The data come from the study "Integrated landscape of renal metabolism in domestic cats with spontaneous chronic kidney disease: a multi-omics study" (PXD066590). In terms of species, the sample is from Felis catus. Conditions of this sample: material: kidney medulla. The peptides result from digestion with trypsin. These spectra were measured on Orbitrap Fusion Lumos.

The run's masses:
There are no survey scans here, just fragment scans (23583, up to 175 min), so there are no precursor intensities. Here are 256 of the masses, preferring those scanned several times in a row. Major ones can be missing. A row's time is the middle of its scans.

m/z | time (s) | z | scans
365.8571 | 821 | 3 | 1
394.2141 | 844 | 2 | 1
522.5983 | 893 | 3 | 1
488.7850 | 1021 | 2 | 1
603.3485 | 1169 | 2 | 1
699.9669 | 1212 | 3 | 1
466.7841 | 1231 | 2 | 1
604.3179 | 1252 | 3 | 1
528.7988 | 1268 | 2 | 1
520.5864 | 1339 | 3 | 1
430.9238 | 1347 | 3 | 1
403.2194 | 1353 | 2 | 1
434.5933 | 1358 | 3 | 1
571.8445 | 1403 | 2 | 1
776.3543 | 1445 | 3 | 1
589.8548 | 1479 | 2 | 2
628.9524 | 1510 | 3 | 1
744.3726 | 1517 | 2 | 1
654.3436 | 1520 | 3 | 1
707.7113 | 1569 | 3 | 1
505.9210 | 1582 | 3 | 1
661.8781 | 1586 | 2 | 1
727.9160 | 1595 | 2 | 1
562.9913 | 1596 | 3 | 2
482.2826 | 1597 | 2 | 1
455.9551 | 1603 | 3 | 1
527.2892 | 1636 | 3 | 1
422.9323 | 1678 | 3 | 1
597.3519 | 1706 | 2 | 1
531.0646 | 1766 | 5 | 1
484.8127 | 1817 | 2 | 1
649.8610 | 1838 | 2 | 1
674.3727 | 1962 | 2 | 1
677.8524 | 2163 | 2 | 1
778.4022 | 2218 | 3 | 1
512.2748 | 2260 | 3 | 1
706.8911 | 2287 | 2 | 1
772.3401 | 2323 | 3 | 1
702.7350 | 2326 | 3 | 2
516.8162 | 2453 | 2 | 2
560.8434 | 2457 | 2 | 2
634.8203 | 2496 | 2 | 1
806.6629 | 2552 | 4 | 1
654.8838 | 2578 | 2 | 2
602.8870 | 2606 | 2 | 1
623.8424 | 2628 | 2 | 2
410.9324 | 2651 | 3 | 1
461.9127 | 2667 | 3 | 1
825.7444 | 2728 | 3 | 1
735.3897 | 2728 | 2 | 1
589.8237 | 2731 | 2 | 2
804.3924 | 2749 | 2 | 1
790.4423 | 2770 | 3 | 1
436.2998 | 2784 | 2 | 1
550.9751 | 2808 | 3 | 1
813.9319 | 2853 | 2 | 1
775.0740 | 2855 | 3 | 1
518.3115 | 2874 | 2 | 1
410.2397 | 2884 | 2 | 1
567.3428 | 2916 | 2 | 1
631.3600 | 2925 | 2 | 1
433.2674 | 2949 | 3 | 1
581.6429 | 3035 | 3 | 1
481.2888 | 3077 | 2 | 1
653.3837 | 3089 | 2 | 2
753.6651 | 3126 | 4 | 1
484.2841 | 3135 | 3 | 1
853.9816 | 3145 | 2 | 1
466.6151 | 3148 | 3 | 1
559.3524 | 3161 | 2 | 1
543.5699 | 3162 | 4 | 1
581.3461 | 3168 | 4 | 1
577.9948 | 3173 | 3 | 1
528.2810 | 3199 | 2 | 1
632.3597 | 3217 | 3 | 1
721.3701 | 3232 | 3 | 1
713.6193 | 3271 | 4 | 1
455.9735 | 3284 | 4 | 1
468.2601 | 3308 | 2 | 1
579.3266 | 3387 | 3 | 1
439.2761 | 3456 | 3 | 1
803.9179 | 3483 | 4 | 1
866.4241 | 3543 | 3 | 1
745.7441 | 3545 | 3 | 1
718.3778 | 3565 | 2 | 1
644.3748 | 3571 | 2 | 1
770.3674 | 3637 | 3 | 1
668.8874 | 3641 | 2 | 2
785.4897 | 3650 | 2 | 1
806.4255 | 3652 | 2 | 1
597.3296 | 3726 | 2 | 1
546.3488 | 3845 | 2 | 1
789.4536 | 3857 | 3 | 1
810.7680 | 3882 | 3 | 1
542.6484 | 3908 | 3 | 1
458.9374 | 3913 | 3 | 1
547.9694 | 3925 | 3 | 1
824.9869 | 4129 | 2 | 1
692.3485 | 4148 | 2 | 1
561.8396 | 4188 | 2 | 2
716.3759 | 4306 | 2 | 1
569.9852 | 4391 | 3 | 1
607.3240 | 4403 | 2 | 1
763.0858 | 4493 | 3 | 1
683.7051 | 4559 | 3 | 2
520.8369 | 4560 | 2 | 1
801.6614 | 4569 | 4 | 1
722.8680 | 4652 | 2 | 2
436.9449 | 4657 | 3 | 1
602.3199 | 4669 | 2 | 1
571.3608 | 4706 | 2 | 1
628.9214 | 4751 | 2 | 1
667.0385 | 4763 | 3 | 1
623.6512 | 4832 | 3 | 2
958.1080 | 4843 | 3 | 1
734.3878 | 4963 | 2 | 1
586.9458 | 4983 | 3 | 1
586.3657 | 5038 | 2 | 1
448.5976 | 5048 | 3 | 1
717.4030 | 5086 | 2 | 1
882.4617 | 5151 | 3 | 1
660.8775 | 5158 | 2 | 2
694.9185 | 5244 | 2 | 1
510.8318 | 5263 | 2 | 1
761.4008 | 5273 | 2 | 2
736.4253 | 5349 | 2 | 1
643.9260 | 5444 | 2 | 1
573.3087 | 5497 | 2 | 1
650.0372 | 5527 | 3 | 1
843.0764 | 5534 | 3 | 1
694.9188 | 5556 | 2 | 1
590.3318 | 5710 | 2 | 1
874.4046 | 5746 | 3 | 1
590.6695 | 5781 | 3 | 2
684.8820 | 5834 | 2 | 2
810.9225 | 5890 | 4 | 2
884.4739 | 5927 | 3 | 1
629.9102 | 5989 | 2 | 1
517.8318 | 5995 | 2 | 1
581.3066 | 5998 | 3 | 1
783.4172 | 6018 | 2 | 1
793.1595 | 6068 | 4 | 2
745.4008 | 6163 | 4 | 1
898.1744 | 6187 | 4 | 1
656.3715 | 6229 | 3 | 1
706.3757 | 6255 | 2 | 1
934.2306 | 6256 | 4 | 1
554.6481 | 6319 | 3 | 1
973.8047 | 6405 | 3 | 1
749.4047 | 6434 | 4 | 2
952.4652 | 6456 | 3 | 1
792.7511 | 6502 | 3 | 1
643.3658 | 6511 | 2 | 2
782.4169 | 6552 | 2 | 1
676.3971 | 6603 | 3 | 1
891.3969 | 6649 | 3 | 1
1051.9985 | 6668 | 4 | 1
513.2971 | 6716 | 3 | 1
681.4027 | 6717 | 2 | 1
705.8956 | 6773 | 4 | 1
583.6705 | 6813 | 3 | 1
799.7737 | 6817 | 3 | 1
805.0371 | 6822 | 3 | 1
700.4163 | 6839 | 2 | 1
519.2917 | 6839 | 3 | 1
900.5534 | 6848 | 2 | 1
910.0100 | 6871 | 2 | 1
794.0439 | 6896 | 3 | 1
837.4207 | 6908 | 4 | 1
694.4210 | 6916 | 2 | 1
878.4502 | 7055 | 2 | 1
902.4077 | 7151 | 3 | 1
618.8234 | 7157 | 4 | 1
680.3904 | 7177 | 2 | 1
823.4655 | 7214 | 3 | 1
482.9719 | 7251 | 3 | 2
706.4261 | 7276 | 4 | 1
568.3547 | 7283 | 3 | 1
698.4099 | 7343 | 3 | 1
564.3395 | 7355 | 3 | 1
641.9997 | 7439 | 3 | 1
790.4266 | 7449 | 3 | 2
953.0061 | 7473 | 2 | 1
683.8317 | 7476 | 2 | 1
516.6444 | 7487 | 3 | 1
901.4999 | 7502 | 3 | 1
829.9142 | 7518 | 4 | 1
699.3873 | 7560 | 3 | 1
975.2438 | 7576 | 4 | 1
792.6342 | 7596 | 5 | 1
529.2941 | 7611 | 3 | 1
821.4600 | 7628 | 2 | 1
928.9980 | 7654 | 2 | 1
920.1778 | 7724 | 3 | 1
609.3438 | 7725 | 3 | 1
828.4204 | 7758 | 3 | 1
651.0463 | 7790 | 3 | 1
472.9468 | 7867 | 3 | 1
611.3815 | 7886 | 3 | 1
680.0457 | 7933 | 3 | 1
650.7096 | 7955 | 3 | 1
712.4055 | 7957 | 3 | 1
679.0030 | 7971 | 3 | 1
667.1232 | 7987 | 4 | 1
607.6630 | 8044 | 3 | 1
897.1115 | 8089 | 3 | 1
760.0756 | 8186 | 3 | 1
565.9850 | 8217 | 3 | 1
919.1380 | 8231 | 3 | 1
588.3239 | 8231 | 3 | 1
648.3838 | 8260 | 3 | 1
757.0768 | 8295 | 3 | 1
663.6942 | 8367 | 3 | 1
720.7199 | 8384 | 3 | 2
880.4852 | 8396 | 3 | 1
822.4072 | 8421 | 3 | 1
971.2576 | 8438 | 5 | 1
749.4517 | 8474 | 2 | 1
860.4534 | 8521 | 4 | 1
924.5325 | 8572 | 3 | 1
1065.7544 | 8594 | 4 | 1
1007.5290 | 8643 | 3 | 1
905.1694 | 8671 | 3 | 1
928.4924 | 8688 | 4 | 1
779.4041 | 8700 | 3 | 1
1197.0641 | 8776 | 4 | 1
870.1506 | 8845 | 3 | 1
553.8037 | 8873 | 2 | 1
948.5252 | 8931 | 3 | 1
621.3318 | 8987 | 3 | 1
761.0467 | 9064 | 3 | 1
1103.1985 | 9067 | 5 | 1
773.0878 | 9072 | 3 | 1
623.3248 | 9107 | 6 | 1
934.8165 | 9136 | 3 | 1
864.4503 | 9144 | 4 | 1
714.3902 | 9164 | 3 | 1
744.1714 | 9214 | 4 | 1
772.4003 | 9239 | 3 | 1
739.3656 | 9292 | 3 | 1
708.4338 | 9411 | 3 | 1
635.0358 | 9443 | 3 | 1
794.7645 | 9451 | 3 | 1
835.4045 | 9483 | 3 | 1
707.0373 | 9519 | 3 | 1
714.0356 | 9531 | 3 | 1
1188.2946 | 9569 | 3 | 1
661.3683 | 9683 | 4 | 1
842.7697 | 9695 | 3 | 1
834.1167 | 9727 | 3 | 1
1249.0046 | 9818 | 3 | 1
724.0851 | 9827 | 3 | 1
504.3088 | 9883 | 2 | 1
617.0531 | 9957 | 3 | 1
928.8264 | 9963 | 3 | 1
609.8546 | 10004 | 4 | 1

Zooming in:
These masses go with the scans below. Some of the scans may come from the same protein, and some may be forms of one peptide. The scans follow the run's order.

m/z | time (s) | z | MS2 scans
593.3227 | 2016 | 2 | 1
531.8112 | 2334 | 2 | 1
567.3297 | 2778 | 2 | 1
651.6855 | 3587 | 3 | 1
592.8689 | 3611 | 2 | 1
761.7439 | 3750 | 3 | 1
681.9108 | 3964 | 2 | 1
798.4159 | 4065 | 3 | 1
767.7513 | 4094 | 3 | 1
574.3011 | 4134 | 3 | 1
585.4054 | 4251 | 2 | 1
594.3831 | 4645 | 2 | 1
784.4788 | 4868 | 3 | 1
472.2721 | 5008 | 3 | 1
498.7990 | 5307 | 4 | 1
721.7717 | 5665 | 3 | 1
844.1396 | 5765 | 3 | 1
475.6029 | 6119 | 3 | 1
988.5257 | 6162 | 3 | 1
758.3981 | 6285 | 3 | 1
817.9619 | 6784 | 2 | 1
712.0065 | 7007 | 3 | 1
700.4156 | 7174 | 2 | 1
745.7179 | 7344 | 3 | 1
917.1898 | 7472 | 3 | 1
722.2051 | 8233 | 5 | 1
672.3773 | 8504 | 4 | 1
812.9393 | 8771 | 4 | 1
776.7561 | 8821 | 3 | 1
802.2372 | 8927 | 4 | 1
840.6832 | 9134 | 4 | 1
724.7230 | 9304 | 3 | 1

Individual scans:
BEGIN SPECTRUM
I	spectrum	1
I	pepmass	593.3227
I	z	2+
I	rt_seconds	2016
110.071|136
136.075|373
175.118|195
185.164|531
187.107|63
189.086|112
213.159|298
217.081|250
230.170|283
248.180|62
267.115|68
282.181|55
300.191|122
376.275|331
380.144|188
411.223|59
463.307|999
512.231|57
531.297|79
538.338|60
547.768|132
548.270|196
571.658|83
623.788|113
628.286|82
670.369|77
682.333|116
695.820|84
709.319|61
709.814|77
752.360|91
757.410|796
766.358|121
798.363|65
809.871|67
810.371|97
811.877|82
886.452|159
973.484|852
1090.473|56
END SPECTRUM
Labelled peaks:
376.275: y1 +K[+229.1629]
463.307: y2 +S
757.410: y4 +YM
886.452: y5 +E
973.484: y6 +S
213.159: b2 +LV
300.191: b3 +S
810.371: b7
282.181: b3-18
411.223: b4-18
185.164: a2
187.107: internal VS
189.086: internal SE-28
217.081: internal SE
380.144: internal SEY
136.075: immonium Y
230.170: cleaved tag
Leading candidate: LVSEYMSK[+229.1629], 98%
Protein: S-(hydroxymethyl)glutathione dehydrogenase (ADH5, A0ABI7ZZ88)

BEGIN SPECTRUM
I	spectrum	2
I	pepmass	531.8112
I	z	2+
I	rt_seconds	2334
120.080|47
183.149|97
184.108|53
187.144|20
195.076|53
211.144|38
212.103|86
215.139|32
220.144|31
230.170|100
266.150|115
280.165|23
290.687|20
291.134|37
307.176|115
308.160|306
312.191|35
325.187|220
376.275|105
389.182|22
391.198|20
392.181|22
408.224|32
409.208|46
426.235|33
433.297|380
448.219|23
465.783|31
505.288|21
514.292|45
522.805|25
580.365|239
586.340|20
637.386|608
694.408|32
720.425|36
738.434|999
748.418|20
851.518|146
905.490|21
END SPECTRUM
Labelled peaks:
376.275: y1 +K[+229.1629]
433.297: y2 +G
580.365: y3 +F
637.386: y4 +G
738.434: y5 +T
851.518: y6 +I
212.103: b2 +NP
325.187: b3 +I
426.235: b4 +T
720.425: y5-18
465.783: y7-18^2
195.076: b2-17
307.176: b3-18
308.160: b3-17
408.224: b4-18
409.208: b4-17
184.108: a2
522.805: precursor-18^2
183.149: internal PI-28
187.144: internal IT-28
211.144: internal PI
215.139: internal IT
312.191: internal PIT
120.080: immonium F
230.170: cleaved tag
Leading candidate: NPITGFGK[+229.1629], 99%
Protein: LIM zinc-binding domain-containing protein (FHL1, A0ABI7WN21)

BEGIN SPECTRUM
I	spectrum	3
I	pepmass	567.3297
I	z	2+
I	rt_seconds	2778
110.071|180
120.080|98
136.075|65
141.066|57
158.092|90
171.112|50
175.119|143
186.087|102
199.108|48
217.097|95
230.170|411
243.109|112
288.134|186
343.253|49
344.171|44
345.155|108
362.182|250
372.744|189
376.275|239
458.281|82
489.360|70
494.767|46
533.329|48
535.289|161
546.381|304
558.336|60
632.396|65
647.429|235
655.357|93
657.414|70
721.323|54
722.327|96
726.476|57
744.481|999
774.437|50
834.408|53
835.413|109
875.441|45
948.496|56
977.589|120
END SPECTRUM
Labelled peaks:
376.275: y1 +K[+229.1629]
489.360: y2 +L
546.381: y3 +G
647.429: y4 +T
744.481: y5 +P
372.744: y5^2
186.087: b3 +GGA
243.109: b4 +G
726.476: y5-18
158.092: a3
171.112: internal GL
199.108: internal PT
120.080: immonium F
230.170: cleaved tag
Leading candidate: GGAGFPTGLK[+229.1629], 99%
Protein: NADH dehydrogenase [ubiquinone] flavoprotein 1, mitochondrial (NDUFV1, A0ABI7YUI9)

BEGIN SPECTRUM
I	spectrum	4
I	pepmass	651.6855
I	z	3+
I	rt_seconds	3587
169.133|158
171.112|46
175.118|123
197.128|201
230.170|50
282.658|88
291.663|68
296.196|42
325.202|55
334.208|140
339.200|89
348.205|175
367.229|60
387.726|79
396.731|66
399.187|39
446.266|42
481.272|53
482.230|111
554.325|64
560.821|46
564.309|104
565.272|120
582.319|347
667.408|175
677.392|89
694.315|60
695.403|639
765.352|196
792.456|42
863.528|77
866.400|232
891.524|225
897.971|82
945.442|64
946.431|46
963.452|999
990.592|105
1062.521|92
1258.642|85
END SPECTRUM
Labelled peaks:
175.118: y1 +R
565.272: y4 +FQD
694.315: y5 +E
765.352: y6 +A
866.400: y7 +T
963.452: y8 +P
482.230: y8^2
1062.521: y9 +V
1258.642: y11 +PV
367.229: b1 +[+229.1629]-H
481.272: b3 +GG
582.319: b4 +T
291.663: b4^2
695.403: b5 +I
348.205: b5^2
792.456: b6 +P
396.731: b6^2
891.524: b7 +V
446.266: b7^2
990.592: b8 +V
945.442: y8-18
946.431: y8-17
564.309: b4-18
282.658: b4-18^2
677.392: b5-18
339.200: b5-18^2
387.726: b6-18^2
554.325: a4
667.408: a5
863.528: a7
169.133: internal PV-28
197.128: internal PV
296.196: internal PVV
399.187: internal PTAE
230.170: cleaved tag
Leading candidate: [+229.1629]-HGGTIPVVPTAEFQDR, 99%
Protein: Glutamate dehydrogenase 1, mitochondrial (GLUD1, A0ABI7WMV6)

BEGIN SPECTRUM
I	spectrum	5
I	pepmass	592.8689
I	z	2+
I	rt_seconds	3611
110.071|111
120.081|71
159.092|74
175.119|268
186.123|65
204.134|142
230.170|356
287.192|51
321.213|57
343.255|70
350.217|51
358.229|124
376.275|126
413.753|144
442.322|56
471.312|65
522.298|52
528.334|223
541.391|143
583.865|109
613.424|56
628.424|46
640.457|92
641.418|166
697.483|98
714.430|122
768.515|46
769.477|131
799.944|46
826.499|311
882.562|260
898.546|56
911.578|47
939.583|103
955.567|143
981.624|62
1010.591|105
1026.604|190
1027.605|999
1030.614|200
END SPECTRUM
Labelled peaks:
175.119: y1 +R
714.430: y7
898.546: y9 +AL
287.192: b1 +[+229.1629]-G
358.229: b2 +A
471.312: b3 +L
528.334: b4 +G
641.418: b5 +I
769.477: b6 +Q
826.499: b7 +G
939.583: b8 +L
613.424: a5
583.865: precursor-18^2
230.170: cleaved tag
Leading candidate: [+229.1629]-GALGIQGLAR, 99%
Protein: EF-hand domain-containing protein (CAPS, A0ABI7ZW86)

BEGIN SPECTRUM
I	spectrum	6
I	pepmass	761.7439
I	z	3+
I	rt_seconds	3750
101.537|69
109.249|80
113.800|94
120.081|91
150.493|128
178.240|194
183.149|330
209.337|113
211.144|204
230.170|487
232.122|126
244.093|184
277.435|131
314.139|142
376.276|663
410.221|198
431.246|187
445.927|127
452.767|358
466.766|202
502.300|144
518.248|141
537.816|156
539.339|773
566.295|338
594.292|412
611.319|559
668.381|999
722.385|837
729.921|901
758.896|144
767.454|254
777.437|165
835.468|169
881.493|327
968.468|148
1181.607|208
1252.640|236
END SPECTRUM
Labelled peaks:
376.276: y1 +K[+229.1629]
539.339: y2 +Y
668.381: y3 +E
767.454: y4 +V
881.493: y5 +N
1181.607: y8 +GDQ
1252.640: y9 +A
722.385: b4
410.221: b5^2 +P
466.766: b6^2 +I
758.896: b12^2
183.149: internal PI-28
211.144: internal PI
244.093: internal DQ
120.081: immonium F
230.170: cleaved tag
Leading candidate: GC[+57.0215]FK[+229.1629]PIVAGDQNVEYK[+229.1629], 99%
Protein: LIM zinc-binding domain-containing protein (FHL1, A0ABI7WN21)

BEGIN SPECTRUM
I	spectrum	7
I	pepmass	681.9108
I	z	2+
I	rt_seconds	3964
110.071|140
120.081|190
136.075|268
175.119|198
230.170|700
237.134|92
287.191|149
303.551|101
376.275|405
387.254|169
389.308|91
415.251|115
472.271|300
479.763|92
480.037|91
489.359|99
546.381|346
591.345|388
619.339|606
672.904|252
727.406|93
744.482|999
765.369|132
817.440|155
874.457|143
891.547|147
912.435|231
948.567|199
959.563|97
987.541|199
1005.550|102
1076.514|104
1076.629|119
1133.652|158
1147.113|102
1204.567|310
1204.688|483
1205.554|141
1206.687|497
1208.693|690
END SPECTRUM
Relative to scan 3, the neutral mass is about 229.16 Da heavier. Recurring here: scan 3's y1, y2, y3 and y5. Moved by the same mass: scan 3's b3 to 415.251, b4 to 472.271.
Labelled peaks:
376.275: y1 +K[+229.1629]
489.359: y2 +L
546.381: y3 +G
744.482: y5 +PT
891.547: y6 +F
948.567: y7 +G
1076.629: y9 +GA
287.191: b1 +[+229.1629]-G
415.251: b3 +GA
472.271: b4 +G
619.339: b5 +F
817.440: b7 +PT
874.457: b8 +G
987.541: b9 +L
387.254: a3
591.345: a5
672.904: precursor-18^2
120.081: immonium F
230.170: cleaved tag
Leading candidate: [+229.1629]-GGAGFPTGLK[+229.1629], 99%
Protein: NADH dehydrogenase [ubiquinone] flavoprotein 1, mitochondrial (NDUFV1, A0ABI7YUI9)

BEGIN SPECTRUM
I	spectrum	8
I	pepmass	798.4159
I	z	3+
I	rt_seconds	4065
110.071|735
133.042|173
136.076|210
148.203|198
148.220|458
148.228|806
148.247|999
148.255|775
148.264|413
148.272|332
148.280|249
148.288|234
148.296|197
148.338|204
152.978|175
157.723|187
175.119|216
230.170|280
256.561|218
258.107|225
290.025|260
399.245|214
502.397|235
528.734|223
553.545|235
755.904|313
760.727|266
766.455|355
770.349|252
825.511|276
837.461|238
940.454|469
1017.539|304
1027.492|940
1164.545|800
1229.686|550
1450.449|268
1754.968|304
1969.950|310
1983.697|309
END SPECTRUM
Labelled peaks:
175.119: y1 +R
770.349: y6
940.454: y8 +GL
1027.492: y9 +S
1164.545: y10 +H
1017.539: b8
1229.686: b10 +IV
755.904: b13^2 +HSG
110.071: immonium H
136.076: immonium Y
230.170: cleaved tag
Leading candidate: ISGASEK[+229.1629]DIVHSGLAYTMER, 90%
Protein: Glutamate dehydrogenase 1, mitochondrial (GLUD1, A0ABI7WMV6)

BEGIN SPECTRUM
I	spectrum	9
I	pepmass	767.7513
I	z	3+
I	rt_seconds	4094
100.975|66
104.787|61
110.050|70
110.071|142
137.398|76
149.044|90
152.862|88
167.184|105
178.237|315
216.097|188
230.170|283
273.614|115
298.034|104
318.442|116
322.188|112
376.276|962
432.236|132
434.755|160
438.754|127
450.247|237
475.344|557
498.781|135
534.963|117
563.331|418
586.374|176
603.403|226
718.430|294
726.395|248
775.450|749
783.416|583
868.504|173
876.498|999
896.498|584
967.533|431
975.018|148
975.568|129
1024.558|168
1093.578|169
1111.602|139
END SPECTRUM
Labelled peaks:
376.276: y1 +K[+229.1629]
475.344: y2 +V
603.403: y3 +Q
718.430: y4 +D
775.450: y5 +G
876.498: y6 +T
438.754: y6^2
975.568: y7 +V
450.247: b5
563.331: b6 +L
726.395: b7 +Y
783.416: b8 +G
896.498: b9 +I
967.533: b10 +A
1024.558: b11 +G
586.374: y3-17
432.236: b5-18
1093.578: b12-18
868.504: a9
216.097: internal TN
322.188: internal IAH
110.071: immonium H
230.170: cleaved tag
Leading candidate: AGIAHLYGIAGSTNVTGDQVK[+229.1629], 99%
Protein: Fructose-1,6-bisphosphatase 1 (FBP1, A0ABI7WF20)

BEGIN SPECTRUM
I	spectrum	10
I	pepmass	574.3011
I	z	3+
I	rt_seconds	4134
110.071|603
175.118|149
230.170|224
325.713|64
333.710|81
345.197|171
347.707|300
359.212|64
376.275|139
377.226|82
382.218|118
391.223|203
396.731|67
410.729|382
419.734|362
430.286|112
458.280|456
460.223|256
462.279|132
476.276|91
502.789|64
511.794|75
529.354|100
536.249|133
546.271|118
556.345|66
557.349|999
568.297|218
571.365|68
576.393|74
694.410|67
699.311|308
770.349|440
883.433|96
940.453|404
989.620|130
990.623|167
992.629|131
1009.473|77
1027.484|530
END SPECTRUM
Compared with scan 8, the neutral mass is about 672.34 Da lighter. Shared peaks include that scan's y1, y6, y8 and y9. Shifted by that mass, divided by the ion's charge: scan 8's b8 to 345.197 (b1 here), b10 to 557.349 (b3 here), b13^2 to 419.734 (b6^2 here).
Labelled peaks:
175.118: y1 +R
536.249: y4 +TME
699.311: y5 +Y
770.349: y6 +A
883.433: y7 +L
940.453: y8 +G
1027.484: y9 +S
345.197: b1 +[+229.1629]-D
458.280: b2 +I
557.349: b3 +V
694.410: b4 +H
347.707: b4^2
391.223: b5^2 +S
419.734: b6^2 +G
476.276: b7^2 +L
511.794: b8^2 +A
1009.473: y9-18
382.218: b5-18^2
410.729: b6-18^2
502.789: b8-18^2
430.286: a2
529.354: a3
568.297: precursor-18^3
110.071: immonium H
230.170: cleaved tag
Leading candidate: [+229.1629]-DIVHSGLAYTMER, 99%
Protein: Glutamate dehydrogenase 1, mitochondrial (GLUD1, A0ABI7WMV6)

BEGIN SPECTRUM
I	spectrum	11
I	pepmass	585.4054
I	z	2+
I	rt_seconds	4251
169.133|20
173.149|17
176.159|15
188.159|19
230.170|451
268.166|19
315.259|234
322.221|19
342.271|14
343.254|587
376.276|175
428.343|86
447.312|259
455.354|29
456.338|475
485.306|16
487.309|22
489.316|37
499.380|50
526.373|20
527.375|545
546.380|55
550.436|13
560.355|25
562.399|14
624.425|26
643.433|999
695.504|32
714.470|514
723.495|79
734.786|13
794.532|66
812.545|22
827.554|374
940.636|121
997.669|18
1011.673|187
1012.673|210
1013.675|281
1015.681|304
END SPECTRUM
Labelled peaks:
376.276: y1 +K[+229.1629]
447.312: y2 +A
546.380: y3 +V
643.433: y4 +P
322.221: y4^2
714.470: y5 +A
827.554: y6 +I
343.254: b1 +[+229.1629]-L
456.338: b2 +I
527.375: b3 +A
624.425: b4 +P
723.495: b5 +V
794.532: b6 +A
315.259: a1
428.343: a2
499.380: a3
695.504: a5
268.166: internal APV
230.170: cleaved tag
Leading candidate: [+229.1629]-LIAPVAK[+229.1629], 90%
Protein: L-lactate dehydrogenase (LDHB, A0ABI7YQD8)

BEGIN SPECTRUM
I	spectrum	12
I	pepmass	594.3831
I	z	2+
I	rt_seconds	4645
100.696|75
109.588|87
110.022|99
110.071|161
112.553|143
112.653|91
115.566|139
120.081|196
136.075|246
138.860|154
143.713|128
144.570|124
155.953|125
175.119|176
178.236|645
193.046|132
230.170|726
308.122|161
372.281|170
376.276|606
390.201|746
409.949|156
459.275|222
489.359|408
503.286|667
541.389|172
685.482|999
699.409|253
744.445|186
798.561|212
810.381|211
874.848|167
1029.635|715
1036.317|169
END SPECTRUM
Labelled peaks:
376.276: y1 +K[+229.1629]
489.359: y2 +I
685.482: y4 +PV
798.561: y5 +I
390.201: b3 +IFE
503.286: b4 +I
699.409: b6 +PV
120.081: immonium F
230.170: cleaved tag
Leading candidate: IFEIPVIK[+229.1629], 95%
Protein: RNA helicase (DNAI3, A0ABI7X8E1)

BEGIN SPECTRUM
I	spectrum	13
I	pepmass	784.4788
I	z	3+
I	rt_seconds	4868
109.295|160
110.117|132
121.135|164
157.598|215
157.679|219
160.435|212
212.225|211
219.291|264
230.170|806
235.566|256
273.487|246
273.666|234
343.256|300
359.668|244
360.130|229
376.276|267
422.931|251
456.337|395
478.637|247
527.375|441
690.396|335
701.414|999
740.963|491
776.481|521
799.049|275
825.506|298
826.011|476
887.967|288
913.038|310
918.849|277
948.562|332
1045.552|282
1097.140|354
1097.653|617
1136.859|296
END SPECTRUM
Relative to scan 11, this peptide measures about 1181.62 Da heavier. Shared peaks include that scan's b1, b2, b3 and y1. Moved by the same mass, divided by the ion's charge: that scan's y4^2 to 913.038 (y13^2 here).
Labelled peaks:
376.276: y1 +K[+229.1629]
701.414: y4 +PNN
913.038: y13^2
948.562: y14^2 +A
343.256: b1 +[+229.1629]-L
456.337: b2 +I
527.375: b3 +A
740.963: b10^2
776.481: b11^2 +A
826.011: b12^2 +V
230.170: cleaved tag
Leading candidate: [+229.1629]-LIAPVAK[+229.1629]EEAAVPNNK[+229.1629], 90%
Protein: L-lactate dehydrogenase (LDHB, A0ABI7YQD8)

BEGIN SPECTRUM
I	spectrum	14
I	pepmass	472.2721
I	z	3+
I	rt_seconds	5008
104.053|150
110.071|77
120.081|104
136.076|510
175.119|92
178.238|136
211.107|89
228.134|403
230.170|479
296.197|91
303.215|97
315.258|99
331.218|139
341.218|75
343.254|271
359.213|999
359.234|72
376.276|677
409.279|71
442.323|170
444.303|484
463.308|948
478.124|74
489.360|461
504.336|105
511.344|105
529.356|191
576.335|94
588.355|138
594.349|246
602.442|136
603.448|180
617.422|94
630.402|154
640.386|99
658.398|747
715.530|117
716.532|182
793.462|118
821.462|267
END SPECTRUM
Relative to scan 1, this peptide measures about 229.16 Da heavier. The peaks in common include scan 1's y1 and y2. Shifted by that mass: that scan's b2 to 442.323, b3 to 529.356.
Labelled peaks:
376.276: y1 +K[+229.1629]
463.308: y2 +S
594.349: y3 +M
343.254: b1 +[+229.1629]-L
442.323: b2 +V
529.356: b3 +S
658.398: b4 +E
821.462: b5 +Y
576.335: y3-18
511.344: b3-18
640.386: b4-18
315.258: a1
630.402: a4
793.462: a5
104.053: immonium M
136.076: immonium Y
230.170: cleaved tag
Leading candidate: [+229.1629]-LVSEYMSK[+229.1629], 99%
Protein: S-(hydroxymethyl)glutathione dehydrogenase (ADH5, A0ABI7ZZ88)

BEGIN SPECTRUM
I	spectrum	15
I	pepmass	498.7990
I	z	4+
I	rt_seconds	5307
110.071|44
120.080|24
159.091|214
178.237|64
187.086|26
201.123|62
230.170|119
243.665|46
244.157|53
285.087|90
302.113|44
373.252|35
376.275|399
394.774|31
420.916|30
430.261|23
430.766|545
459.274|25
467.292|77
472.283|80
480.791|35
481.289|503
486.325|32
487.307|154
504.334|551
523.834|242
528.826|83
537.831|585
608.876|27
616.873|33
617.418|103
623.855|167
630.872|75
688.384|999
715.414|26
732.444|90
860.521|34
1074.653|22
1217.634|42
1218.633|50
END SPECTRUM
Labelled peaks:
376.275: y1 +K[+229.1629]
504.334: y2 +Q
617.418: y3 +I
732.444: y4 +D
373.252: b3^2 +[+229.1629]-K[+229.1629]SA
860.521: b4 +D
430.766: b4^2
481.289: b5^2 +T
1074.653: b6 +L
537.831: b6^2
630.872: b7^2 +W
688.384: b8^2 +D
486.325: y2-18
487.307: y2-17
244.157: y2-17^2
715.414: y4-17
472.283: b5-18^2
528.826: b6-18^2
302.113: internal WD
159.091: immonium W
230.170: cleaved tag
Leading candidate: [+229.1629]-K[+229.1629]SADTLWDIQK[+229.1629], 99%
Protein: L-lactate dehydrogenase (LDHB, A0ABI7YQD8)

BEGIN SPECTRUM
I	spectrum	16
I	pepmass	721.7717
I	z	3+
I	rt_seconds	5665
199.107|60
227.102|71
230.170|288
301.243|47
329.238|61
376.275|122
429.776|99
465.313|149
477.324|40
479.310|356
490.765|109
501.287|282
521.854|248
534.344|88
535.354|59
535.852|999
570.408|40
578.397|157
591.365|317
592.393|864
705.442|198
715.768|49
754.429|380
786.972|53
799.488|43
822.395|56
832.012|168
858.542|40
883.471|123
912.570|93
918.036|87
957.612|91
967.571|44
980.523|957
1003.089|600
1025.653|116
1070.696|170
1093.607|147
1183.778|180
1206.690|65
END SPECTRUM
Labelled peaks:
376.275: y1 +K[+229.1629]
477.324: y2 +T
534.344: y3 +G
591.365: y4 +G
754.429: y5 +Y
883.471: y6 +E
980.523: y7 +P
490.765: y7^2
1093.607: y8 +L
1206.690: y9 +L
832.012: y11^2 +K[+229.1629]V
918.036: y13^2 +GD
329.238: b1 +[+229.1629]-V
501.287: b3 +GD
858.542: b4 +K[+229.1629]
429.776: b4^2
957.612: b5 +V
479.310: b5^2
1070.696: b6 +L
535.852: b6^2
1183.778: b7 +L
592.393: b7^2
705.442: b9^2 +PE
786.972: b10^2 +Y
301.243: a1
715.768: precursor-18^3
199.107: internal PE-28
227.102: internal PE
230.170: cleaved tag
Leading candidate: [+229.1629]-VGDK[+229.1629]VLLPEYGGTK[+229.1629], 99%
Protein: 10 kDa heat shock protein, mitochondrial (A0ABI7YC17)

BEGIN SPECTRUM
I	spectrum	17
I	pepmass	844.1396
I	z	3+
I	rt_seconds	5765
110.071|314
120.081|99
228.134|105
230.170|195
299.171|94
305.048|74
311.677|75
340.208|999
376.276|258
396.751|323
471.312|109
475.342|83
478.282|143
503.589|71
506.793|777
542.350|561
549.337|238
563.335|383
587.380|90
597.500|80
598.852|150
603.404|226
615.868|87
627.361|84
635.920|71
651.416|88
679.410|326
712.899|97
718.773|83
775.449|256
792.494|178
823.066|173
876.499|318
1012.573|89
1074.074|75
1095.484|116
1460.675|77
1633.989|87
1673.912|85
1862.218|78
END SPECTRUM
Against scan 9, the neutral mass is about 229.16 Da heavier. The peaks in common include scan 9's y1, y2, y3, y5 and y6. Moved by the same mass: scan 9's b5 to 679.410, b6 to 792.494, b8 to 1012.573.
Labelled peaks:
376.276: y1 +K[+229.1629]
475.342: y2 +V
603.404: y3 +Q
775.449: y5 +GD
876.499: y6 +T
471.312: b3 +[+229.1629]-AGI
542.350: b4 +A
679.410: b5 +H
340.208: b5^2
792.494: b6 +L
396.751: b6^2
478.282: b7^2 +Y
1012.573: b8 +G
506.793: b8^2
563.335: b9^2 +I
598.852: b10^2 +A
627.361: b11^2 +G
651.416: a5
228.134: internal QV
299.171: internal GIAG
110.071: immonium H
230.170: cleaved tag
Leading candidate: [+229.1629]-AGIAHLYGIAGSTNVTGDQVK[+229.1629], 99%
Protein: Fructose-1,6-bisphosphatase 1 (FBP1, A0ABI7WF20)

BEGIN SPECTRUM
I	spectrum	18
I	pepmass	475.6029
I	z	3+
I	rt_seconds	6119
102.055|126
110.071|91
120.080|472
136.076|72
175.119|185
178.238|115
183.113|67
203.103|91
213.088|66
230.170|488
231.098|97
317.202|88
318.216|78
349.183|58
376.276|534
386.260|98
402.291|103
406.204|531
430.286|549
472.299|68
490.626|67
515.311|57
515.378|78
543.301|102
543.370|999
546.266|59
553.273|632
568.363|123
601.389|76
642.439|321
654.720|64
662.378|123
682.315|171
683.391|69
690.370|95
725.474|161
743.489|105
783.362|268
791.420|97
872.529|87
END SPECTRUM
Labelled peaks:
175.119: y1 +R
349.183: y3 +SS
406.204: y4 +G
553.273: y5 +F
682.315: y6 +E
783.362: y7 +T
317.202: b1 +[+229.1629]-S
430.286: b2 +L
543.370: b3 +L
642.439: b4 +V
743.489: b5 +T
872.529: b6 +E
725.474: b5-18
402.291: a2
515.378: a3
203.103: internal TE-28
213.088: internal TE-18
231.098: internal TE
102.055: immonium E
120.080: immonium F
230.170: cleaved tag
Leading candidate: [+229.1629]-SLLVTEFGSSR, 99%
Protein: Inositol-1-monophosphatase (IMPA1, A0ABI7W7E2)

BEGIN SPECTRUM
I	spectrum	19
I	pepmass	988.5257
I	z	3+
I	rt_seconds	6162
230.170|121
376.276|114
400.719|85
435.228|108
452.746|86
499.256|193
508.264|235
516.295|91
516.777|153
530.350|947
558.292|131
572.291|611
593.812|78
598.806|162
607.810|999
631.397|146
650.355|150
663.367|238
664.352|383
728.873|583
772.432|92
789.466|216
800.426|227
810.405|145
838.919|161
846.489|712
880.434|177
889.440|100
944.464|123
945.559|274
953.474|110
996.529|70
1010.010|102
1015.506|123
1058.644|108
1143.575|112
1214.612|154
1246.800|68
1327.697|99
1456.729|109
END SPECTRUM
Labelled peaks:
376.276: y1 +K[+229.1629]
530.350: y3 +PG
631.397: y4 +T
789.466: y6 +GT
846.489: y7 +G
945.559: y8 +V
1058.644: y9 +L
516.295: b3 +[+229.1629]-QGT
663.367: b4 +F
800.426: b5 +H
400.719: b5^2
508.264: b7^2 +SQ
1143.575: b8 +Q
572.291: b8^2
1214.612: b9 +A
607.810: b9^2
1327.697: b10 +L
664.352: b10^2
1456.729: b11 +E
728.873: b11^2
810.405: b12^2 +Y
838.919: b13^2 +G
889.440: b14^2 +T
953.474: b15^2 +Q
1010.010: b16^2 +L
435.228: b6-18^2
499.256: b7-18^2
598.806: b9-18^2
880.434: b14-18^2
944.464: b15-18^2
772.432: a5
230.170: cleaved tag
Leading candidate: [+229.1629]-QGTFHSQQALEYGTQLVGGTTPGK[+229.1629], 95%
Protein: Succinate--CoA ligase [ADP/GDP-forming] subunit alpha, mitochondrial (SUCLG1, A0ABI7VZX1)

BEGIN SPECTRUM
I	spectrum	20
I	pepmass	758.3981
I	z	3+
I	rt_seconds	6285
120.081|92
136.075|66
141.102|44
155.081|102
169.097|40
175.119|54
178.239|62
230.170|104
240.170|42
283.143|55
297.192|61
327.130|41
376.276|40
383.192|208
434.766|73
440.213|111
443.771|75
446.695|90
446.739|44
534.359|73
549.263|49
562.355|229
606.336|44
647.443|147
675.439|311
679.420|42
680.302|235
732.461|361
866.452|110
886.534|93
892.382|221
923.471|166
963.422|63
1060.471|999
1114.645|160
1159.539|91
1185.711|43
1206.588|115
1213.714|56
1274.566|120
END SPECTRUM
Labelled peaks:
175.119: y1 +R
549.263: y5
680.302: y6 +M
892.382: y8 +PD
446.695: y8^2
963.422: y9 +A
1060.471: y10 +P
1159.539: y11 +V
1274.566: y12 +D
562.355: b3 +K[+229.1629]GF
675.439: b4 +I
732.461: b5 +G
886.534: b7 +PG
443.771: b7^2
1114.645: b9 +ID
1213.714: b10 +V
434.766: b7-18^2
534.359: a3
647.443: a4
1185.711: a10
141.102: internal PA-28
155.081: internal GP
169.097: internal PA
383.192: internal PGID
120.081: immonium F
230.170: cleaved tag
Leading candidate: K[+229.1629]GFIGPGIDVPAPDMSTGER, 98%
Protein: Glutamate dehydrogenase 1, mitochondrial (GLUD1, A0ABI7WMV6)

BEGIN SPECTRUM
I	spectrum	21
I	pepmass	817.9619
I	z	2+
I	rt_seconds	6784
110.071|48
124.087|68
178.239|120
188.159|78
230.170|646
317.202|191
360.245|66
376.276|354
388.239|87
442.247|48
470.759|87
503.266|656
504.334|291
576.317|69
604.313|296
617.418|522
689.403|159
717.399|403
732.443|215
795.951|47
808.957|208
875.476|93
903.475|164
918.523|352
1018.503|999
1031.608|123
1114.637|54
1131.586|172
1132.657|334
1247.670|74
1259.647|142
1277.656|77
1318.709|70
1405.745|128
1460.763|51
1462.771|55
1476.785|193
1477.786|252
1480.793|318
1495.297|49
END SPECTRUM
Against scan 15, the neutral mass is about 357.26 Da lighter. Shared peaks include scan 15's y1, y2, y3 and y4. Moved by the same mass: that scan's b4 to 503.266 (b3 here), b6 to 717.399 (b5 here).
Labelled peaks:
376.276: y1 +K[+229.1629]
504.334: y2 +Q
617.418: y3 +I
732.443: y4 +D
918.523: y5 +W
1031.608: y6 +L
1132.657: y7 +T
1318.709: y9 +AD
317.202: b1 +[+229.1629]-S
388.239: b2 +A
503.266: b3 +D
604.313: b4 +T
717.399: b5 +L
903.475: b6 +W
1018.503: b7 +D
1131.586: b8 +I
1259.647: b9 +Q
1114.637: y7-18
360.245: a2
576.317: a4
689.403: a5
875.476: a6
808.957: precursor-18^2
230.170: cleaved tag
Leading candidate: [+229.1629]-SADTLWDIQK[+229.1629], 99%
Protein: L-lactate dehydrogenase (LDHB, A0ABI7YQD8)

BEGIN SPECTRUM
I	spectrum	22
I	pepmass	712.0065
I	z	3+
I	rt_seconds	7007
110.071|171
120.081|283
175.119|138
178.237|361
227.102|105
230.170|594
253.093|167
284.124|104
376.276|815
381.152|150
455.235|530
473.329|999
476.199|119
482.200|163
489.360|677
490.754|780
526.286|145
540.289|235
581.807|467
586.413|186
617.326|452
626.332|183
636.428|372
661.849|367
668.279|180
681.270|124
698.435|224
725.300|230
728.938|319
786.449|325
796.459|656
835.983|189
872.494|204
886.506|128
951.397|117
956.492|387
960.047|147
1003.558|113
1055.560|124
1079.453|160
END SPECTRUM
Labelled peaks:
376.276: y1 +K[+229.1629]
489.360: y2 +L
636.428: y3 +F
796.459: y4 +C[+57.0215]
956.492: y5 +C[+57.0215]
1055.560: y6 +V
253.093: b2 +DH
381.152: b3 +Q
482.200: b4 +T
668.279: b5 +W
725.300: b6 +G
951.397: b8 +PE
476.199: b8^2
1079.453: b9 +Q
284.124: internal GPE
110.071: immonium H
120.081: immonium F
230.170: cleaved tag
Leading candidate: DHQTWGPEQVC[+57.0215]C[+57.0215]FLK[+229.1629], 99%
Protein: Deoxynucleoside triphosphate triphosphohydrolase SAMHD1 (SAMHD1, M3WHZ0)

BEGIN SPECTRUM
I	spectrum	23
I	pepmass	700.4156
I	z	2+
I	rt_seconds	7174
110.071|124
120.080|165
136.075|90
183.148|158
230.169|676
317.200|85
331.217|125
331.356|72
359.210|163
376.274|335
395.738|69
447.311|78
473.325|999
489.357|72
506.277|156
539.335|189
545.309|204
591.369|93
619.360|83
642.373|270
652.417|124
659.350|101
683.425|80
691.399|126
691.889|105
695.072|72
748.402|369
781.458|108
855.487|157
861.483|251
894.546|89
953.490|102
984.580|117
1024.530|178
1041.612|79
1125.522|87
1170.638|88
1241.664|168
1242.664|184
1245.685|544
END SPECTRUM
Labelled peaks:
376.274: y1 +K[+229.1629]
539.335: y2 +Y
652.417: y3 +I
781.458: y4 +E
894.546: y5 +L
1041.612: y6 +F
359.210: b1 +[+229.1629]-E
506.277: b2 +F
619.360: b3 +L
748.402: b4 +E
861.483: b5 +I
331.217: a1
591.369: a3
691.399: precursor-18^2
691.889: precursor-17^2
120.080: immonium F
136.075: immonium Y
230.169: cleaved tag
Leading candidate: [+229.1629]-EFLEIYK[+229.1629], 99%
Protein: Fructose-1,6-bisphosphatase 1 (FBP1, A0ABI7WF20)
Probable co-eluting peptide: [+229.1629]-SLDNFFAK[+229.1629] (2+), giving y2 447.311, b3 545.309, b4 659.350, y5 855.487, b6 953.490

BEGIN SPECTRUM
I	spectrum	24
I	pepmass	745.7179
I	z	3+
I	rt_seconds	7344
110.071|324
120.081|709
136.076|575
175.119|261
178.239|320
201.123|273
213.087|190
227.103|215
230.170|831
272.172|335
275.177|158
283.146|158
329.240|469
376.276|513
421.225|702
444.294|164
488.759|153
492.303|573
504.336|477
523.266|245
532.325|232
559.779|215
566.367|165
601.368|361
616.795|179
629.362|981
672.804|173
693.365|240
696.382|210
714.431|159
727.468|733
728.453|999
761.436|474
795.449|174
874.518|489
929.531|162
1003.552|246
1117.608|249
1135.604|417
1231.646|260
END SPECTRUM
Labelled peaks:
175.119: y1 +R
272.172: y2 +P
532.325: y4 +FL
761.436: y6 +TQ
874.518: y7 +L
1003.552: y8 +E
1117.608: y9 +N
1231.646: y10 +N
329.240: b1 +[+229.1629]-V
492.303: b2 +Y
629.362: b3 +H
421.225: b5^2 +PD
559.779: b7^2 +YN
616.795: b8^2 +N
672.804: b9-17^2
601.368: a3
213.087: internal PD
110.071: immonium H
120.081: immonium F
136.076: immonium Y
230.170: cleaved tag
Leading candidate: [+229.1629]-VYHPDYNNELTQFLPR, 99%
Protein: PDZ domain-containing protein (PDZD11, A0ABI7WUY6)

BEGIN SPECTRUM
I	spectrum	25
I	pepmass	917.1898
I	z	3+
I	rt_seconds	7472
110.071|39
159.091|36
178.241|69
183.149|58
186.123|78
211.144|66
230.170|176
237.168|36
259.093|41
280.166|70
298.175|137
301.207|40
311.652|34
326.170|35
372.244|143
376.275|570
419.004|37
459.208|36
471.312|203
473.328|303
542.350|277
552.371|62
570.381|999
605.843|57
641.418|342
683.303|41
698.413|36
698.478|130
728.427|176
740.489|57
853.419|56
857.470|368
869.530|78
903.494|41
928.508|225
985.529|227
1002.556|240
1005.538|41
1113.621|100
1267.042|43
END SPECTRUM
Labelled peaks:
376.275: y1 +K[+229.1629]
473.328: y2 +P
237.168: y2^2
570.381: y3 +P
641.418: y4 +A
740.489: y5 +V
869.530: y6 +E
1113.621: b9
605.843: b10^2 +P
1005.538: b17^2
552.371: y3-18
183.149: internal PL-28
211.144: internal PL
259.093: internal EE
280.166: internal PLS-18
298.175: internal PLS
459.208: internal SIEE
159.091: immonium W
230.170: cleaved tag
Leading candidate: AAVAWEAGK[+229.1629]PLSIEEVEVAPPK[+229.1629], 90%
Protein: S-(hydroxymethyl)glutathione dehydrogenase (ADH5, A0ABI7ZZ88)

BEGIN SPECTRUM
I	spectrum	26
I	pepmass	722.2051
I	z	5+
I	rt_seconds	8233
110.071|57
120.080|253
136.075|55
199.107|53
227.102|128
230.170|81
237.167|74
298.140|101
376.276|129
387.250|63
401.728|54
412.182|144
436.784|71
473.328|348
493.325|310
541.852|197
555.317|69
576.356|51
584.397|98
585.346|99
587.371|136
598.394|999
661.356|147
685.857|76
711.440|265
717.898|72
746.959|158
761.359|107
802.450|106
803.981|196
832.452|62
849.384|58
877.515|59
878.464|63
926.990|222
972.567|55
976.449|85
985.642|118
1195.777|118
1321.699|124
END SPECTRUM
Labelled peaks:
376.276: y1 +K[+229.1629]
473.328: y2 +P
237.167: y2^2
587.371: y3 +N
972.567: y7
555.317: y8^2 +H
1321.699: y10 +PD
661.356: y10^2
717.898: y11^2 +L
878.464: y14^2 +SFS
926.990: y15^2 +P
387.250: b3^2 +[+229.1629]-K[+229.1629]GE
436.784: b4^2 +V
985.642: b5 +L
493.325: b5^2
541.852: b6^2 +P
1195.777: b7 +L
598.394: b7^2
711.440: b9^2 +PE
746.959: b10^2 +A
803.981: b11^2 +N
877.515: b12^2 +F
199.107: internal PE-28
227.102: internal PE
298.140: internal PEA
412.182: internal PEAN
110.071: immonium H
120.080: immonium F
230.170: cleaved tag
Leading candidate: [+229.1629]-K[+229.1629]GEVLPLPEANFPSFSLPDHSNALNPK[+229.1629] with an M+1 precursor, 99%
Protein: Histidine-rich glycoprotein (HRG, A0ABI7ZG80)

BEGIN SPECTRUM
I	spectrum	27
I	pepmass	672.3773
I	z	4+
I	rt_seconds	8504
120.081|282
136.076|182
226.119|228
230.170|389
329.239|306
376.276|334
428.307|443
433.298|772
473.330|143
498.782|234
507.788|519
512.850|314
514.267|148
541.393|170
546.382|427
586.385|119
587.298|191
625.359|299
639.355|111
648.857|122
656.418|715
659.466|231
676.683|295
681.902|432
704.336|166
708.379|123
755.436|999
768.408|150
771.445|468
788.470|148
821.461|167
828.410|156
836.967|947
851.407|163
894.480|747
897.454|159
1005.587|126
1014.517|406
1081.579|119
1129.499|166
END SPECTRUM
Labelled peaks:
376.276: y1 +K[+229.1629]
433.298: y2 +G
546.382: y3 +L
659.466: y4 +I
625.359: y9^2
681.902: y10^2 +L
755.436: y11^2 +F
836.967: y12^2 +Y
894.480: y13^2 +D
507.788: b7^2
1014.517: b15^2
676.683: b15^3
498.782: b7-18^2
120.081: immonium F
136.076: immonium Y
230.170: cleaved tag
Leading candidate: VVLDDK[+229.1629]DYFLFRDGDILGK[+229.1629], 99%
Protein: 10 kDa heat shock protein, mitochondrial (A0ABI7YC17)

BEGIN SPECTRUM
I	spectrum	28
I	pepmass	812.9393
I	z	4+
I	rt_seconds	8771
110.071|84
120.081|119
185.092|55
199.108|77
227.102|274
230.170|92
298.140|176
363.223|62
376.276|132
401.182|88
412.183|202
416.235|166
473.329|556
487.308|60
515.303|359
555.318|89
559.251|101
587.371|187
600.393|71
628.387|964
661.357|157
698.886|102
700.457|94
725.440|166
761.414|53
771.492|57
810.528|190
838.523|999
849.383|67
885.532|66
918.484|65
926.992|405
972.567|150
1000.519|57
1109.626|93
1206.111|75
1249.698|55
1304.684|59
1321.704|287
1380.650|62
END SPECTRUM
Labelled peaks:
376.276: y1 +K[+229.1629]
473.329: y2 +P
587.371: y3 +N
700.457: y4 +L
771.492: y5 +A
885.532: y6 +N
972.567: y7 +S
1109.626: y8 +H
555.318: y8^2
1321.704: y10 +PD
661.357: y10^2
761.414: y12^2 +SL
926.992: y15^2 +PSF
1000.519: y16^2 +F
1206.111: y20^2
416.235: b2 +[+229.1629]-GE
515.303: b3 +V
628.387: b4 +L
725.440: b5 +P
838.523: b6 +L
1249.698: b10
1304.684: y10-17
918.484: y15-17^2
487.308: a3
600.393: a4
810.528: a6
185.092: internal PS
199.108: internal PE-28
227.102: internal PE
298.140: internal PEA
412.183: internal PEAN
559.251: internal PEANF
110.071: immonium H
120.081: immonium F
230.170: cleaved tag
Leading candidate: [+229.1629]-GEVLPLPEANFPSFSLPDHSNALNPK[+229.1629], 99%
Protein: Histidine-rich glycoprotein (HRG, A0ABI7ZG80)

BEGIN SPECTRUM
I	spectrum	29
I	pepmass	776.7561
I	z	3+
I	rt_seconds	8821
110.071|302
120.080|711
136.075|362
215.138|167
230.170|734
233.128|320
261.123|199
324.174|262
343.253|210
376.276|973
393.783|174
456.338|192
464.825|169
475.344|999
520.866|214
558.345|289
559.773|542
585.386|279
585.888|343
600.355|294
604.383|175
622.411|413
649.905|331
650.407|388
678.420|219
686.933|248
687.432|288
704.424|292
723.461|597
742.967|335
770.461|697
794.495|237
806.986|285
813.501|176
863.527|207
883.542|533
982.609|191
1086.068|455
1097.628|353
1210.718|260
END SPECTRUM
Labelled peaks:
324.174: y5^2
559.773: y10^2
600.355: b4
770.461: b6 +LG
883.542: b7 +L
982.609: b8 +V
1210.718: b10 +LD
230.170: cleaved tag
Leading candidate: [+229.1629]-GLAELGLVLDAAEAEGVC[+57.0215]RR, 90%
Protein: EF-hand domain-containing protein (CAPS, A0ABI7ZW86)

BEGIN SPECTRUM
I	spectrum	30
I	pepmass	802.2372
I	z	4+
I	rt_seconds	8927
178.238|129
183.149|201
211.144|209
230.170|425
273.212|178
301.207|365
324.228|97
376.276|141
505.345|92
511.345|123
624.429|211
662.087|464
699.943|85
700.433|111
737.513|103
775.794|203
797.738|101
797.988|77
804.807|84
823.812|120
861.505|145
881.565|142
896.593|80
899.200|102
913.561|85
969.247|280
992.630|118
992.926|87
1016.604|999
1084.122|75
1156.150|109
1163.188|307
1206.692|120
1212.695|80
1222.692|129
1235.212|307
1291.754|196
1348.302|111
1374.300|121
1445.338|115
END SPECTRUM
Labelled peaks:
376.276: y1 +K[+229.1629]
896.593: y3 +YK[+229.1629]
505.345: y4^2 +I
699.943: y7^2 +FLE
992.630: y10^2 +VK[+229.1629]E
662.087: y10^3
700.433: y11^3 +D
1163.188: y13^2 +PE
775.794: y13^3
1206.692: y14^2 +S
804.807: y14^3
1235.212: y15^2 +G
823.812: y15^3
1291.754: y16^2 +L
861.505: y16^3
1348.302: y17^2 +I
899.200: y17^3
969.247: y19^3 +PI
301.207: b1 +[+229.1629]-A
511.345: b3 +PI
624.429: b4 +I
737.513: b5 +L
881.565: b7 +GS
1222.692: b10 +PED
273.212: a1
797.738: precursor-18^4
797.988: precursor-17^4
183.149: internal PI-28
211.144: internal PI
324.228: internal PII
230.170: cleaved tag
Leading candidate: [+229.1629]-APIILGSPEDVK[+229.1629]EFLEIYK[+229.1629]K[+229.1629], 99%
Protein: Fructose-1,6-bisphosphatase 1 (FBP1, A0ABI7WF20)

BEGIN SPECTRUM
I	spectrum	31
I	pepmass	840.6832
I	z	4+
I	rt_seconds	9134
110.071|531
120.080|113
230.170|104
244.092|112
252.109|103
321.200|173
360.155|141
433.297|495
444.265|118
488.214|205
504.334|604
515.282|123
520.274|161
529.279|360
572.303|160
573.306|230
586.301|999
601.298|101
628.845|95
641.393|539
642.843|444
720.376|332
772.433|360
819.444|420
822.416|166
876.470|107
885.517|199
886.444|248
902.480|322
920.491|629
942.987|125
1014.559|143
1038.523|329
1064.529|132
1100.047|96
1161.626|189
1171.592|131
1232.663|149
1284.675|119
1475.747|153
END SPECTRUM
Labelled peaks:
433.297: y2 +GK[+229.1629]
504.334: y3 +A
641.393: y4 +H
321.200: y4^2
772.433: y5 +M
885.517: y6 +L
1014.559: y7 +E
1161.626: y8 +F
1232.663: y9 +A
1475.747: y11 +NE
1038.523: y16^2
444.265: b2 +[+229.1629]-VD
573.306: b3 +E
720.376: b4 +F
819.444: b5 +V
920.491: b6 +T
529.279: b7^2 +H
1171.592: b8 +N
586.301: b8^2
1284.675: b9 +L
642.843: b9^2
822.416: b12^2 +PFD
886.444: b13^2 +Q
942.987: b14^2 +I
1064.529: b16^2 +NE
1100.047: b17^2 +A
902.480: b6-18
520.274: b7-18^2
244.092: internal DQ
252.109: internal HN
360.155: internal PFD
488.214: internal PFDQ
601.298: internal PFDQI
110.071: immonium H
120.080: immonium F
230.170: cleaved tag
Leading candidate: [+229.1629]-VDEFVTHNLPFDQINEAFELMHAGK[+229.1629], 99%
Protein: S-(hydroxymethyl)glutathione dehydrogenase (ADH5, A0ABI7ZZ88)

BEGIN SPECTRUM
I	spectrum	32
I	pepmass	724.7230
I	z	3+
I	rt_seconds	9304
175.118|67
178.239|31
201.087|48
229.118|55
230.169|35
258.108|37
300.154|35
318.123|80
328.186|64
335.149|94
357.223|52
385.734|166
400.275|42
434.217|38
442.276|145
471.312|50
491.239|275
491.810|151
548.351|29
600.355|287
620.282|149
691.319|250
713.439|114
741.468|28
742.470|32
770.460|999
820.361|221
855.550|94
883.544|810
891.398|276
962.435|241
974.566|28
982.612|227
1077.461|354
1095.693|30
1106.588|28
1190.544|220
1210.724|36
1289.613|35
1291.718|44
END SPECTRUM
Relative to scan 29, the neutral mass is about 156.10 Da lighter. The peaks in common include that scan's b4, b6, b7, b8 and b10.
Labelled peaks:
175.118: y1 +R
335.149: y2 +C[+57.0215]
434.217: y3 +V
491.239: y4 +G
620.282: y5 +E
691.319: y6 +A
820.361: y7 +E
891.398: y8 +A
962.435: y9 +A
1077.461: y10 +D
1190.544: y11 +L
1289.613: y12 +V
400.275: b2 +[+229.1629]-GL
471.312: b3 +A
600.355: b4 +E
713.439: b5 +L
770.460: b6 +G
883.544: b7 +L
982.612: b8 +V
1095.693: b9 +L
1210.724: b10 +D
318.123: y2-17
742.470: a6
855.550: a7
201.087: internal AE
229.118: internal LD
258.108: internal DAA
300.154: internal ELG
328.186: internal VLD
230.169: cleaved tag
Leading candidate: [+229.1629]-GLAELGLVLDAAEAEGVC[+57.0215]R, 99%
Protein: EF-hand domain-containing protein (CAPS, A0ABI7ZW86)

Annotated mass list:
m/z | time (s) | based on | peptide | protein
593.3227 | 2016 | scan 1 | LVSEYMSK[+229.1629] | ADH5
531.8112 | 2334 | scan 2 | NPITGFGK[+229.1629] | FHL1
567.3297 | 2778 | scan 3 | GGAGFPTGLK[+229.1629] | NDUFV1
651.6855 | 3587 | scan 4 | [+229.1629]-HGGTIPVVPTAEFQDR | GLUD1
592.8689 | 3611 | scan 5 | [+229.1629]-GALGIQGLAR | CAPS
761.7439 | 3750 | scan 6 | GC[+57.0215]FK[+229.1629]PIVAGDQNVEYK[+229.1629] | FHL1
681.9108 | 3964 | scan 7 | [+229.1629]-GGAGFPTGLK[+229.1629] | NDUFV1
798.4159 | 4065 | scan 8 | ISGASEK[+229.1629]DIVHSGLAYTMER | GLUD1
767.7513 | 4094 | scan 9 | AGIAHLYGIAGSTNVTGDQVK[+229.1629] | FBP1
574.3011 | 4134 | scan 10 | [+229.1629]-DIVHSGLAYTMER | GLUD1
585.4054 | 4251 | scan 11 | [+229.1629]-LIAPVAK[+229.1629] | LDHB
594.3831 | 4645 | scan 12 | IFEIPVIK[+229.1629] | DNAI3
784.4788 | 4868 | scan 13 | [+229.1629]-LIAPVAK[+229.1629]EEAAVPNNK[+229.1629] | LDHB
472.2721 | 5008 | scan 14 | [+229.1629]-LVSEYMSK[+229.1629] | ADH5
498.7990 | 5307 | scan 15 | [+229.1629]-K[+229.1629]SADTLWDIQK[+229.1629] | LDHB
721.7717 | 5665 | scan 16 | [+229.1629]-VGDK[+229.1629]VLLPEYGGTK[+229.1629] | 10 kDa heat shock protein, mitochondrial (A0ABI7YC17)
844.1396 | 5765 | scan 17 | [+229.1629]-AGIAHLYGIAGSTNVTGDQVK[+229.1629] | FBP1
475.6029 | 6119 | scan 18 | [+229.1629]-SLLVTEFGSSR | IMPA1
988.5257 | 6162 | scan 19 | [+229.1629]-QGTFHSQQALEYGTQLVGGTTPGK[+229.1629] | SUCLG1
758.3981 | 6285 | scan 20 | K[+229.1629]GFIGPGIDVPAPDMSTGER | GLUD1
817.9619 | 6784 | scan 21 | [+229.1629]-SADTLWDIQK[+229.1629] | LDHB
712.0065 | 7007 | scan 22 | DHQTWGPEQVC[+57.0215]C[+57.0215]FLK[+229.1629] | SAMHD1
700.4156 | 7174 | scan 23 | [+229.1629]-EFLEIYK[+229.1629] | FBP1
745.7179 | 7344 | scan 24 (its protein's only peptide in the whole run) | [+229.1629]-VYHPDYNNELTQFLPR | PDZD11 (rests on one peptide)
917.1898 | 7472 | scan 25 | AAVAWEAGK[+229.1629]PLSIEEVEVAPPK[+229.1629] | ADH5
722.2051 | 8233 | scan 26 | [+229.1629]-K[+229.1629]GEVLPLPEANFPSFSLPDHSNALNPK[+229.1629] with an M+1 precursor | HRG
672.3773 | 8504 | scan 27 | VVLDDK[+229.1629]DYFLFRDGDILGK[+229.1629] | 10 kDa heat shock protein, mitochondrial (A0ABI7YC17)
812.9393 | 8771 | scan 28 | [+229.1629]-GEVLPLPEANFPSFSLPDHSNALNPK[+229.1629] | HRG
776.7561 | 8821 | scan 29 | [+229.1629]-GLAELGLVLDAAEAEGVC[+57.0215]RR | CAPS
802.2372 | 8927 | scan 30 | [+229.1629]-APIILGSPEDVK[+229.1629]EFLEIYK[+229.1629]K[+229.1629] | FBP1
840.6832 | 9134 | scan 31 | [+229.1629]-VDEFVTHNLPFDQINEAFELMHAGK[+229.1629] | ADH5
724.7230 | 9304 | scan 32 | [+229.1629]-GLAELGLVLDAAEAEGVC[+57.0215]R | CAPS

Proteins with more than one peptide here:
- Scans 1, 14, 25 and 31: 3 peptides of S-(hydroxymethyl)glutathione dehydrogenase (ADH5, A0ABI7ZZ88). These scans cover residues 10-31, 331-338 and 342-366 of its 374 residues.
- Scans 2 and 6: 2 peptides of LIM zinc-binding domain-containing protein (FHL1, A0ABI7WN21). These scans cover residues 149-164 and 272-279 of its 326 residues.
- Scans 4, 8, 10 and 20: 4 peptides of Glutamate dehydrogenase 1, mitochondrial (GLUD1, A0ABI7WMV6). These scans cover residues 219-238 and 488-523 of its 565 residues.
- Scans 5, 29 and 32: 3 peptides of EF-hand domain-containing protein (CAPS, A0ABI7ZW86). These scans cover residues 19-28 and 49-68 of its 184 residues.
- Scans 9, 17, 23 and 30: 3 peptides of Fructose-1,6-bisphosphatase 1 (FBP1, A0ABI7WF20). These scans cover residues 52-72 and 315-334 of its 338 residues.
- Scans 11, 13, 15 and 21: 4 peptides of L-lactate dehydrogenase (LDHB, A0ABI7YQD8). These scans cover residues 25-40 and 336-346 of its 351 residues.
- Scans 16 and 27: 2 peptides of 10 kDa heat shock protein, mitochondrial (A0ABI7YC17). These scans cover residues 198-230 of its 233 residues.
- Scans 26 and 28: 2 peptides of Histidine-rich glycoprotein (HRG, A0ABI7ZG80). These scans cover residues 501-527 of its 571 residues.